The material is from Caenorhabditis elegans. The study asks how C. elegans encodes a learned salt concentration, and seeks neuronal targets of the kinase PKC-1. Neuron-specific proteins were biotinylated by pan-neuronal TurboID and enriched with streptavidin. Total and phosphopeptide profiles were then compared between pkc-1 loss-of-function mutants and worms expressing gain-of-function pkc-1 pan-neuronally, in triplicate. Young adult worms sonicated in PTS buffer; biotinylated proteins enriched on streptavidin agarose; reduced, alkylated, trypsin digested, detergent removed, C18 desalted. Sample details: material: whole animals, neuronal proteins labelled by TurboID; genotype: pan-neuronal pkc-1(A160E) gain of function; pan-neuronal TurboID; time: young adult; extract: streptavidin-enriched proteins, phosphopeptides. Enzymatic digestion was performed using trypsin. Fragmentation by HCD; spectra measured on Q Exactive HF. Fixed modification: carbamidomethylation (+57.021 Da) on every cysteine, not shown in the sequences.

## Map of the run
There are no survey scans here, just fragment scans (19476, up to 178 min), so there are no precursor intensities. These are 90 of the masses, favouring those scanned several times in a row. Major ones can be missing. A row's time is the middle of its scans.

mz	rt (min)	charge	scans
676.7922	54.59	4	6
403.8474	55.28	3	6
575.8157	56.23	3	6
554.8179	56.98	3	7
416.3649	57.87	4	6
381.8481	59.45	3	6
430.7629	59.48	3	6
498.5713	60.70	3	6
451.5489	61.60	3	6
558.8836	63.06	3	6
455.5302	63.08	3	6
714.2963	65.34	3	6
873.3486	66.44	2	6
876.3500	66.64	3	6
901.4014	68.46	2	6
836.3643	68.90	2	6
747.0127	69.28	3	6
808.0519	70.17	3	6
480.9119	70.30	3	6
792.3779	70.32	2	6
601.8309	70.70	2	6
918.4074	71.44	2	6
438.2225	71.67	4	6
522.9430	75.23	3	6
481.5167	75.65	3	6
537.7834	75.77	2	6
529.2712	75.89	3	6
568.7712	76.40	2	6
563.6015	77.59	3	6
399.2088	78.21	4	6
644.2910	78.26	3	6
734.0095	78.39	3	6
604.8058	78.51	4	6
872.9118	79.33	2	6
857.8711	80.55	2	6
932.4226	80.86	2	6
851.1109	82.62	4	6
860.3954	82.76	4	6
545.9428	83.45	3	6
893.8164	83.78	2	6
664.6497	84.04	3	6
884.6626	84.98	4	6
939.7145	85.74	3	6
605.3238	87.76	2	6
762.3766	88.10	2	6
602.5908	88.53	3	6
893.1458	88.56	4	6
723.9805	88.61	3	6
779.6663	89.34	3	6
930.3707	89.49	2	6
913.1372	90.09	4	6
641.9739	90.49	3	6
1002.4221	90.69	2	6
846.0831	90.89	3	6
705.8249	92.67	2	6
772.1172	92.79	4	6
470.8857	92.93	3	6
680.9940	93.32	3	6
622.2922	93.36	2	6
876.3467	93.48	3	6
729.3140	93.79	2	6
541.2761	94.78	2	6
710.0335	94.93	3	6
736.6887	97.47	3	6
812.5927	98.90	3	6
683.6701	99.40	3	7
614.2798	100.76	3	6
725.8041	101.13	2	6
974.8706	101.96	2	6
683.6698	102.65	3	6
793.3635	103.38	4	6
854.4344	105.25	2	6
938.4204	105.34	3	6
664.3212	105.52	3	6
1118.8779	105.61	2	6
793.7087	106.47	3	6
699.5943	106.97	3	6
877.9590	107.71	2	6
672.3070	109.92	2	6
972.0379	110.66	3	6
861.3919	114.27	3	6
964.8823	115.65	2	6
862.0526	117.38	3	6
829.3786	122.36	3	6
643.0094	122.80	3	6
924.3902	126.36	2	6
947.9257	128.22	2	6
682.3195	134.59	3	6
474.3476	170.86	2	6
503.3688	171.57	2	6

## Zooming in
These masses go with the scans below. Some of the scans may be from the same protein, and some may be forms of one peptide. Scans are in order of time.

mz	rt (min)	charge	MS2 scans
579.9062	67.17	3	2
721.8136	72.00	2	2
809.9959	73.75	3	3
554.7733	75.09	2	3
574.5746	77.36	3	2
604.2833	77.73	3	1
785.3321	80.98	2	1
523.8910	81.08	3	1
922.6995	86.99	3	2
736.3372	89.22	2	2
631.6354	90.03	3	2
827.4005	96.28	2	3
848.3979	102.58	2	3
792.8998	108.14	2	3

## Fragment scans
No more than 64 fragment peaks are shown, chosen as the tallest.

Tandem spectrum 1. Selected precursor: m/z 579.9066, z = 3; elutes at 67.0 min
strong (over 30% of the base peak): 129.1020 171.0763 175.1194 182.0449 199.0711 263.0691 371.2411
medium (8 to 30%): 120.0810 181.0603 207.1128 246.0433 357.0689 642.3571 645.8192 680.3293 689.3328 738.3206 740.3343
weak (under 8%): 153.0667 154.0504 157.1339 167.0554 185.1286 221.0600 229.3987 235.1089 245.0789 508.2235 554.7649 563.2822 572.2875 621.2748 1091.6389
Candidates, best first: {"DM[Oxidation]SFDEEKTTS[Phospho]PVR": "70%", "DM[Oxidation]SFDEEKT[Phospho]TSPVR": "10%", "DM[Oxidation]SFDEEKTT[Phospho]SPVR": "10%"}
Positional isomers that this scan does not fully resolve.
From: Flocculation protein FLO11-like (CELE_F28E10.1, U4PAK4)
Peak annotations, assuming the first: y(3) = 371.2411, y(1) = 175.1194, b(2)-CH4SO = 199.0711, b(2) = 263.0691, y(12)-H3PO4 2+ = 689.3328, y(12) 2+ = 738.3206, Imm-F = 120.0810, y(6)-H3PO4 = 642.3571, y(6) = 740.3343, y(11)-H3PO4 2+ = 645.8192, y(10) 2+ = 621.2748, y(10)-H3PO4 2+ = 572.2875

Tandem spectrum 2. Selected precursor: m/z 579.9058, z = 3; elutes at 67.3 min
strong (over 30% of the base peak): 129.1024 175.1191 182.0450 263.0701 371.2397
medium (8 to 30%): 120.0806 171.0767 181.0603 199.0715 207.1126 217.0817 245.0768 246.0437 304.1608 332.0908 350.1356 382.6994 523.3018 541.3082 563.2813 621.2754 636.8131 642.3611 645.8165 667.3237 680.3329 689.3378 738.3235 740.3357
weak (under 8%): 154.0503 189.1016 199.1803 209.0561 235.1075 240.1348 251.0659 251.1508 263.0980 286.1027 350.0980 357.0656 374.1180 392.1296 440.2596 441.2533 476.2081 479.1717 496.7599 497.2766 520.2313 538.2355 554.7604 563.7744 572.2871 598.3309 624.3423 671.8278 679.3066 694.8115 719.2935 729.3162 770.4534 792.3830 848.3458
Candidates, best first: {"DM[Oxidation]SFDEEKTTS[Phospho]PVR": "99%"}
From: Flocculation protein FLO11-like (CELE_F28E10.1, U4PAK4)
Peak annotations: y(3) = 371.2397, b(2) = 263.0701, y(1) = 175.1191, b(2)-CH4SO = 199.0715, y(6)-H3PO4 = 642.3611, y(12)-H3PO4 2+ = 689.3378, y(12) 2+ = 738.3235, y(10) 2+ = 621.2754, y(6) = 740.3357, Imm-F = 120.0806, b(3)-H2O = 332.0908, y(11)-H3PO4 2+ = 645.8165, SFD internal = 350.1356, y(5)-H3PO4 = 541.3082, y(11) 2+ = 694.8115, y(4)-H3PO4 = 440.2596, y(4) = 538.2355, y(10)-H3PO4 2+ = 572.2871, y(7)-H3PO4 = 770.4534, DEE internal = 374.1180, b(3) = 350.0980, y(12)-H2O 2+ = 729.3162, y(9)-H2O 2+ = 554.7604, y(4)-H2O = 520.2313, b(3)-CH4SO = 286.1027

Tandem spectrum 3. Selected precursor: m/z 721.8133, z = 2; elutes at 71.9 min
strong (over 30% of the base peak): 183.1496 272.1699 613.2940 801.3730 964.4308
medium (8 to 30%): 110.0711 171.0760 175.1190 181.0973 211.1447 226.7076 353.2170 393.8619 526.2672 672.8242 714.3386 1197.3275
Candidates, best first: {"ST[Phospho]PIYSTPPEDR": "70%", "S[Phospho]TPIYSTPPEDR": "30%"}
Positional isomers that this scan does not fully resolve.
From: SH2 domain-containing protein (C07E3.3, K8FDZ1)
Peak annotations, assuming the first: y(5) = 613.2940, y(8) = 964.4308, PI-CO internal = 183.1496, y(7) = 801.3730, y(6) = 714.3386, parent-H3PO4 2+ = 672.8242, y(1) = 175.1190, PI internal = 211.1447, b(2)-H3PO4 = 171.0760

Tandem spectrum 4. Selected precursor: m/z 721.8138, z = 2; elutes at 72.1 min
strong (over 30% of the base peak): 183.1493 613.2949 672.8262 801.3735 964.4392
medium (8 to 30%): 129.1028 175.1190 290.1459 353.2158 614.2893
Candidates, best first: {"ST[Phospho]PIYSTPPEDR": "70%", "S[Phospho]TPIYSTPPEDR": "20%"}
Positional isomers that this scan does not fully resolve.
From: SH2 domain-containing protein (C07E3.3, K8FDZ1)
Peak annotations, assuming the first: y(5) = 613.2949, y(8) = 964.4392, y(7) = 801.3735, parent-H3PO4 2+ = 672.8262, y(2) = 290.1459, y(1) = 175.1190

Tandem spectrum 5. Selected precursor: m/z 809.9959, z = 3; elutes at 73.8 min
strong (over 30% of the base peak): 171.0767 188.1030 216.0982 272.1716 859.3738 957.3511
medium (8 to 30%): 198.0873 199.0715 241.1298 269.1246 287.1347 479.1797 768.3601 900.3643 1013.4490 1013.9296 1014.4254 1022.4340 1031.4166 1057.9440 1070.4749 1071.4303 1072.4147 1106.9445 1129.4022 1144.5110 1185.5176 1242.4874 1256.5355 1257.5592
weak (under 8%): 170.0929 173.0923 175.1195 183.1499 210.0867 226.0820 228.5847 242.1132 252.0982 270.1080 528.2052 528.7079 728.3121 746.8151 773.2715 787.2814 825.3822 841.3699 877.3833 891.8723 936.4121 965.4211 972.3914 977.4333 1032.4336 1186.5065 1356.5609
Candidates, best first: {"NTAN[Deamidated]GSTSSDHLLGDPSS[Phospho]SCSPR": "85%", "something unlisted": "15%"}
From: K Homology domain-containing protein (pes-4, Q95Y67)
Peak annotations: b(2) = 216.0982, y(2) = 272.1716, y(8) = 957.3511, a(2) = 188.1030, y(8)-H3PO4 = 859.3738, b(2)-H2O = 198.0873, b(3)-H2O = 269.1246, y(10)-H3PO4 = 1031.4166, y(20) 2+ = 1071.4303, y(21)-H3PO4 2+ = 1057.9440, y(10) = 1129.4022, y(19) 2+ isotope = 1014.4254, b(2)-NH3 = 199.0715, y(11)-H3PO4 = 1144.5110, y(20)-H3PO4 2+ = 1022.4340, y(8) 2+ = 479.1797, y(21) 2+ = 1106.9445, y(11) = 1242.4874, b(3) = 287.1347, y(19) 2+ = 1013.9296, b(12) = 1186.5065, y(1) = 175.1195, y(6) = 773.2715, b(6)-H2O = 528.2052, b(3)-NH3 = 270.1080, y(13) 2+ = 746.8151, y(18)-H3PO4 2+ = 936.4121, TA internal = 173.0923

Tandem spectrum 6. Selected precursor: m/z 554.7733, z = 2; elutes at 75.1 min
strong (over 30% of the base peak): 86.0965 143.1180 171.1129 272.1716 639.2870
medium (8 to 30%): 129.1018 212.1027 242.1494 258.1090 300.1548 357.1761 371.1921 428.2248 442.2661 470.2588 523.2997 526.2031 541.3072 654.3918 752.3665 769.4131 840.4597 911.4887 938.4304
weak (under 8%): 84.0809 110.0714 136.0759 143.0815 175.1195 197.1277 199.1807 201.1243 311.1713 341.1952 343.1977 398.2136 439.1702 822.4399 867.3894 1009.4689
Candidates, best first: {"VAADIISS[Phospho]PR": "99%"}
From: REPS (RalBP1-associated Eps domain-containing protein) homolog (reps-1, Q8MYM6)
Peak annotations: b(2) = 171.1129, a(2) = 143.1180, y(2) = 272.1716, y(5) = 639.2870, Imm-L/I = 86.0965, y(8)-H3PO4 = 840.4597, b(4) = 357.1761, y(4)-H3PO4 = 428.2248, y(5)-H3PO4 = 541.3072, y(4) = 526.2031, AAD internal = 258.1090, y(7)-H3PO4 = 769.4131, y(6)-H3PO4 = 654.3918, y(8) = 938.4304, y(6) = 752.3665, ADI internal = 300.1548, AADI internal = 371.1921, y(9)-H3PO4 = 911.4887, b(5) = 470.2588, b(3) = 242.1494, a(5) = 442.2661, y(7) = 867.3894, y(9) = 1009.4689, y(1) = 175.1195, IS internal = 201.1243, AA internal = 143.0815, y(3) = 439.1702, y(3)-H3PO4 = 341.1952

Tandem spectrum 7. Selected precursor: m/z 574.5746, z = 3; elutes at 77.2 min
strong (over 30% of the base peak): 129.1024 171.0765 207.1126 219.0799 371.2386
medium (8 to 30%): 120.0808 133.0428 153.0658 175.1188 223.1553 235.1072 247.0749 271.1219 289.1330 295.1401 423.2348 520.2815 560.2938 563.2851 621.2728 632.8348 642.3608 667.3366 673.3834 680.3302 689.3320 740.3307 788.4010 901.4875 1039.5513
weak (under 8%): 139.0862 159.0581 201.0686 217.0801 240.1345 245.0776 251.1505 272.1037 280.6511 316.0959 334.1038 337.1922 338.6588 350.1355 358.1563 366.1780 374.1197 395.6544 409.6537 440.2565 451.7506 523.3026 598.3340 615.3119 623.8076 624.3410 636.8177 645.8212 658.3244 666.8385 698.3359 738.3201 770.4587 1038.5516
Against scan 2, this peptide measures about 15.99 Da lighter. The peaks in common include that scan's y(1), y(3), y(6), y(10) 2+ and y(12) 2+. Shifted by that mass: that scan's b(2) to 247.0749, b(3) to 334.1038.
Candidates, best first: {"DMSFDEEKTTS[Phospho]PVR": "95%"}
From: Flocculation protein FLO11-like (CELE_F28E10.1, U4PAK4)
Peak annotations: a(2) = 219.0799, y(3) = 371.2386, y(1) = 175.1188, b(2) = 247.0749, y(12)-H3PO4 2+ = 689.3320, Imm-F = 120.0808, y(6)-H3PO4 = 642.3608, y(10) 2+ = 621.2728, y(6) = 740.3307, b(3)-H2O = 316.0959, y(12) 2+ = 738.3201, y(11)-H3PO4 2+ = 645.8212, SFD internal = 350.1355, DEE internal = 374.1197, y(4)-H3PO4 = 440.2565, y(7)-H3PO4 = 770.4587, b(3) = 334.1038

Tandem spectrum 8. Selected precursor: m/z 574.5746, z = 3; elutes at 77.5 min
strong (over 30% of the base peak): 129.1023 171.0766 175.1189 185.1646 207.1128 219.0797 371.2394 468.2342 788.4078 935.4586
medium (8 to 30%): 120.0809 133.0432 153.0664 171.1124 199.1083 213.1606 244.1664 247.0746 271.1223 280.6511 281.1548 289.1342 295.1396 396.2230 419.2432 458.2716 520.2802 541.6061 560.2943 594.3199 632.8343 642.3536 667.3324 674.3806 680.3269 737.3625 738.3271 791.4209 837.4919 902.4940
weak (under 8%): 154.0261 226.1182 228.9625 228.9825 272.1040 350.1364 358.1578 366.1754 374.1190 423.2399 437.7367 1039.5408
Candidates, best first: {"DMSFDEEKT[Phospho]TSPVR": "40%", "DMSFDEEKTT[Phospho]SPVR": "30%", "DMSFDEEKTTS[Phospho]PVR": "5%", "DMS[Phospho]FDEEKTTSPVR": "5%"}
Positional isomers that this scan does not fully resolve.
From: Flocculation protein FLO11-like (CELE_F28E10.1, U4PAK4)
Peak annotations, assuming the first: a(2) = 219.0797, y(1) = 175.1189, y(3) = 371.2394, b(2) = 247.0746, y(12) 2+ = 738.3271, y(6)-H3PO4 = 642.3536, Imm-F = 120.0809, y(4) = 458.2716, DEE internal = 374.1190, SFD internal = 350.1364

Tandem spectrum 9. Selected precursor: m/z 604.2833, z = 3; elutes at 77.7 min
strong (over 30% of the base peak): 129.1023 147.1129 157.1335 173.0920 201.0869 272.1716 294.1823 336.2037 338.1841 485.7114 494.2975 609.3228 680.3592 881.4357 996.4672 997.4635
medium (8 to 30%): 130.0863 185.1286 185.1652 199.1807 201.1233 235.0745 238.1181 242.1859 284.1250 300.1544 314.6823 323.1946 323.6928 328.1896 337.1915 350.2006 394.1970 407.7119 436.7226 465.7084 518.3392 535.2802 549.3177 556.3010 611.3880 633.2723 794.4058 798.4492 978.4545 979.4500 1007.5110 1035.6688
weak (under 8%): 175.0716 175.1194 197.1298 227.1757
Candidates, best first: {"LKHTS[Phospho]PADSNADSLFK": "90%", "LKHT[Phospho]SPADSNADSLFK": "10%"}
Positional isomers that this scan does not fully resolve.
From: REPS (RalBP1-associated Eps domain-containing protein) homolog (reps-1, Q8MYM6)
Peak annotations, assuming the first: y(1)-H2O = 129.1023, y(2) = 294.1823, y(4) = 494.2975, y(1) = 147.1129, y(9) isotope = 997.4635, y(6) = 680.3592, y(5) = 609.3228, y(9) = 996.4672, y(8) = 881.4357, y(1)-NH3 = 130.0863, b(5)-H3PO4 = 549.3177, y(7) = 794.4058, b(2) = 242.1859, y(9)-H2O isotope = 979.4500, y(9)-H2O = 978.4545, b(8) 2+ = 465.7084, PAD internal = 284.1250

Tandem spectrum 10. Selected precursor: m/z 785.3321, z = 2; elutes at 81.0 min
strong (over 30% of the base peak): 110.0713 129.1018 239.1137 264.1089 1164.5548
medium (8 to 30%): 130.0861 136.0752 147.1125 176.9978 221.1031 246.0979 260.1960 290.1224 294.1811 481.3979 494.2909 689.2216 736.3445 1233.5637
Against scan 9, the neutral mass is about 241.18 Da lighter. Shared peaks include scan 9's y(1), y(2) and y(4).
Candidates, best first: {"HTS[Phospho]PADSNADSLFK": "90%"}
From: REPS (RalBP1-associated Eps domain-containing protein) homolog (reps-1, Q8MYM6)
Peak annotations: Imm-H = 110.0713, y(11) = 1164.5548, b(2) = 239.1137, y(1)-H2O = 129.1018, parent-H3PO4 2+ = 736.3445, y(2) = 294.1811, y(1) = 147.1125, b(2)-H2O = 221.1031, y(12)-H3PO4 = 1233.5637, y(1)-NH3 = 130.0861, b(6) = 689.2216, y(4) = 494.2909

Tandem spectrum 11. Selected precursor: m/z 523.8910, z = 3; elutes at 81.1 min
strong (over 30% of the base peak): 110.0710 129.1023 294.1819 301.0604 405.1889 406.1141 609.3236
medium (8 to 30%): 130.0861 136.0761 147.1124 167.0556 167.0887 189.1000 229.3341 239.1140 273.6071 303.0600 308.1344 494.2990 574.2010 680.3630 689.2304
The same neutral mass as scan 10, in a different charge state and at about the same time. Recurring here: that scan's b(2), b(6), y(1), y(2) and y(4).
Candidates, best first: {"HTS[Phospho]PADSNADSLFK": "98%"}
From: REPS (RalBP1-associated Eps domain-containing protein) homolog (reps-1, Q8MYM6)
Peak annotations: Imm-H = 110.0710, y(2) = 294.1819, y(1)-H2O = 129.1023, y(5) = 609.3236, b(4)-H3PO4 = 405.1889, b(3) = 406.1141, b(2) = 239.1140, b(5) = 574.2010, y(4) = 494.2990, y(1)-NH3 = 130.0861, y(1) = 147.1124, y(6) = 680.3630, b(6) = 689.2304, b(3)-H3PO4 = 308.1344

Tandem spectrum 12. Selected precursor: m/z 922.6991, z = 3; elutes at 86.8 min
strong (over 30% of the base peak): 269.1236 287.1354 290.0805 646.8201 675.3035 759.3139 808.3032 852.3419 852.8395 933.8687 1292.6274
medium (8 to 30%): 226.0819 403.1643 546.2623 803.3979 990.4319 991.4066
Candidates, best first: {"ATNLCELYADGNDDDS[Phospho]EKEQQDR": "90%"}
From: GTP-binding protein cgp-1 (cgp-1, Q18905)
Peak annotations: b(3) = 287.1354, y(15)-H3PO4 2+ isotope = 852.8395, y(13)-H3PO4 2+ = 759.3139, y(16)-H3PO4 2+ = 933.8687, y(15)-H3PO4 2+ = 852.3419, y(5) = 675.3035, b(3)-H2O = 269.1236, CE internal = 290.0805, y(13) 2+ = 808.3032, y(6) = 803.3979, y(4) = 546.2623, LCE internal = 403.1643

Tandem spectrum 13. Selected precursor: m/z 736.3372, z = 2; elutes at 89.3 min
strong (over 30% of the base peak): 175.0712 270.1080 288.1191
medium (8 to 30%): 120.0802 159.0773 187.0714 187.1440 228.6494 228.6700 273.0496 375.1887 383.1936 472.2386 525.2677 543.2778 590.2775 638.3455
Candidates, best first: {"DATIAALQSQTVSS[Phospho]": "90%", "DATIAALQSQTVS[Phospho]S": "10%"}
Positional isomers that this scan does not fully resolve.
From: Flocculation protein FLO11-like (CELE_F28E10.1, U4PAK4)
Peak annotations, assuming the first: y(2)-H3PO4 = 175.0712, b(3)-H2O = 270.1080, b(3) = 288.1191, b(4)-H2O = 383.1936, b(2) = 187.0714, y(2) = 273.0496, b(5) = 472.2386, b(6) = 543.2778, b(6)-H2O = 525.2677, y(6)-H3PO4 = 590.2775, a(2) = 159.0773, b(7)-H2O = 638.3455, y(4)-H3PO4 = 375.1887

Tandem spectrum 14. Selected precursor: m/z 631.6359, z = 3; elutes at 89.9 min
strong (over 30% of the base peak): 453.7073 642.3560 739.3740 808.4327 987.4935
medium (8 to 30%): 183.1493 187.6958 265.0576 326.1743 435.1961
Candidates, best first: {"RYDQVPIDPS[Phospho]PELQR": "60%", "something unlisted": "40%"}
From: SH2 domain-containing protein (C07E3.3, K8FDZ1), if the peptide is right
Peak annotations: b(8) = 987.4935, y(5) = 642.3560, y(7)-H3PO4 = 808.4327, y(7) 2+ = 453.7073, PS[Phospho] internal = 265.0576, b(3) = 435.1961

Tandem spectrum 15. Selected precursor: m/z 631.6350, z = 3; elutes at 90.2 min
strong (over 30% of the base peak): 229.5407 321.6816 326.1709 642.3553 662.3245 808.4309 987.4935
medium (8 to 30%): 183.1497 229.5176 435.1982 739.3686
Candidates, best first: {"RYDQVPIDPS[Phospho]PELQR": "90%"}
From: SH2 domain-containing protein (C07E3.3, K8FDZ1)
Peak annotations: b(8) = 987.4935, y(7)-H3PO4 = 808.4309, PID internal = 326.1709, b(5) = 662.3245, y(5) 2+ = 321.6816, y(5) = 642.3553, b(3) = 435.1982

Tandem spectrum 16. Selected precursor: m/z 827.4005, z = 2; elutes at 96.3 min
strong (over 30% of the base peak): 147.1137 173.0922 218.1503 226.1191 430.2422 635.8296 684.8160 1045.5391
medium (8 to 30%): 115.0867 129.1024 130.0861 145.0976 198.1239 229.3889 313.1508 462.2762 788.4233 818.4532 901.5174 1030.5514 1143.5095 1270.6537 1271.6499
Candidates, best first: {"TALPQS[Phospho]ASADAVMLAK": "50%", "TALPQSAS[Phospho]ADAVMLAK": "40%"}
Positional isomers that this scan does not fully resolve.
From: Flocculation protein FLO11-like (CELE_F28E10.1, U4PAK4)
Peak annotations, assuming the first: y(13)-H3PO4 2+ = 635.8296, PQ internal = 226.1191, b(2) = 173.0922, y(13) 2+ = 684.8160, y(11)-H3PO4 = 1045.5391, y(2) = 218.1503, y(1) = 147.1137, a(2) = 145.0976, y(13)-H3PO4 isotope = 1271.6499, y(8) = 818.4532, y(1)-NH3 = 130.0861, y(13)-H3PO4 = 1270.6537, y(11) = 1143.5095, PQ-CO internal = 198.1239, y(1)-H2O = 129.1024, y(4) = 462.2762

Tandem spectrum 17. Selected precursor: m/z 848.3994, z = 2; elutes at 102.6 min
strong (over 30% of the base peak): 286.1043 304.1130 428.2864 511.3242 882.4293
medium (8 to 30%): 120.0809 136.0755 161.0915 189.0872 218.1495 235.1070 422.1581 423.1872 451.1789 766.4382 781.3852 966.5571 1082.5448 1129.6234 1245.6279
Candidates, best first: {"TSDFYSITATT[Phospho]PLAK": "95%"}
From: Flocculation protein FLO11-like (CELE_F28E10.1, U4PAK4)
Peak annotations: y(4) = 428.2864, b(3) = 304.1130, b(3)-H2O = 286.1043, y(8) = 882.4293, y(5)-H3PO4 = 511.3242, y(10) = 1082.5448, b(4) = 451.1789, a(4) = 423.1872, y(7) = 781.3852, y(2) = 218.1495, y(11) = 1245.6279, b(2) = 189.0872, Imm-F = 120.0809, Imm-Y = 136.0755, a(2) = 161.0915

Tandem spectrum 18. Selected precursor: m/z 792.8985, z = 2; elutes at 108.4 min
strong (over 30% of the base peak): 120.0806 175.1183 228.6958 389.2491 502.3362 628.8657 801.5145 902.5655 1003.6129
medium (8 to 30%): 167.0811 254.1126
Candidates, best first: {"ETS[Phospho]PSTTSLVLTIR": "75%", "ETSPS[Phospho]TTSLVLTIR": "20%"}
Positional isomers that this scan does not fully resolve.
From: K Homology domain-containing protein (pes-4, Q95Y67)
Peak annotations, assuming the first: y(12)-H3PO4 2+ = 628.8657, y(4) = 502.3362, y(8) = 902.5655, y(1) = 175.1183, y(7) = 801.5145, y(3) = 389.2491, y(9) = 1003.6129

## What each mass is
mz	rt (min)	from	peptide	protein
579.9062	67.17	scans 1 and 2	DM[Oxidation]SFDEEKTTS[Phospho]PVR	Flocculation protein FLO11-like (U4PAK4)
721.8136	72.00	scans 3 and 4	ST[Phospho]PIYSTPPEDR (site uncertain)	C07E3.3
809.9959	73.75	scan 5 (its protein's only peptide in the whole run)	NTAN[Deamidated]GSTSSDHLLGDPSS[Phospho]SCSPR	pes-4 (rests on one peptide)
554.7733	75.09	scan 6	VAADIISS[Phospho]PR	reps-1
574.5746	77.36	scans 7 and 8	DMSFDEEKTTS[Phospho]PVR	Flocculation protein FLO11-like (U4PAK4)
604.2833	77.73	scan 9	LKHTS[Phospho]PADSNADSLFK (site uncertain)	reps-1
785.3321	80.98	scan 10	HTS[Phospho]PADSNADSLFK	reps-1
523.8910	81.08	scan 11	HTS[Phospho]PADSNADSLFK	reps-1
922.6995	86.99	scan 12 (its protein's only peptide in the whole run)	ATNLCELYADGNDDDS[Phospho]EKEQQDR	cgp-1 (rests on one peptide)
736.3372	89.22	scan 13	DATIAALQSQTVSS[Phospho] (site uncertain)	Flocculation protein FLO11-like (U4PAK4)
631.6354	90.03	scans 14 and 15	RYDQVPIDPS[Phospho]PELQR	C07E3.3
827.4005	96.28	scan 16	TALPQS[Phospho]ASADAVMLAK (site uncertain)	Flocculation protein FLO11-like (U4PAK4)
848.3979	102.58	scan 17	TSDFYSITATT[Phospho]PLAK	Flocculation protein FLO11-like (U4PAK4)
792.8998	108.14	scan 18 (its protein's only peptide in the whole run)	ETS[Phospho]PSTTSLVLTIR (site uncertain)	pes-4 (rests on one peptide)

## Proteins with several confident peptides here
- Scans 1, 2, 7, 8, 13, 16 and 17: 4 peptides of Flocculation protein FLO11-like (CELE_F28E10.1, U4PAK4). These scans cover residues 663-678, 778-806 and 1282-1295 of its 1295 residues.
- Scans 3, 4 and 15: 2 peptides of SH2 domain-containing protein (C07E3.3, K8FDZ1). These scans cover residues 141-155 and 733-744 of its 1186 residues. Scan 14 may belong here too.
- Scans 5 and 18: 2 peptides of K Homology domain-containing protein (pes-4, Q95Y67). These scans cover residues 39-75 of its 432 residues.
- Scans 6, 9, 10 and 11: 3 peptides of REPS (RalBP1-associated Eps domain-containing protein) homolog (reps-1, Q8MYM6). These scans cover residues 19-28 and 30-45 of its 410 residues.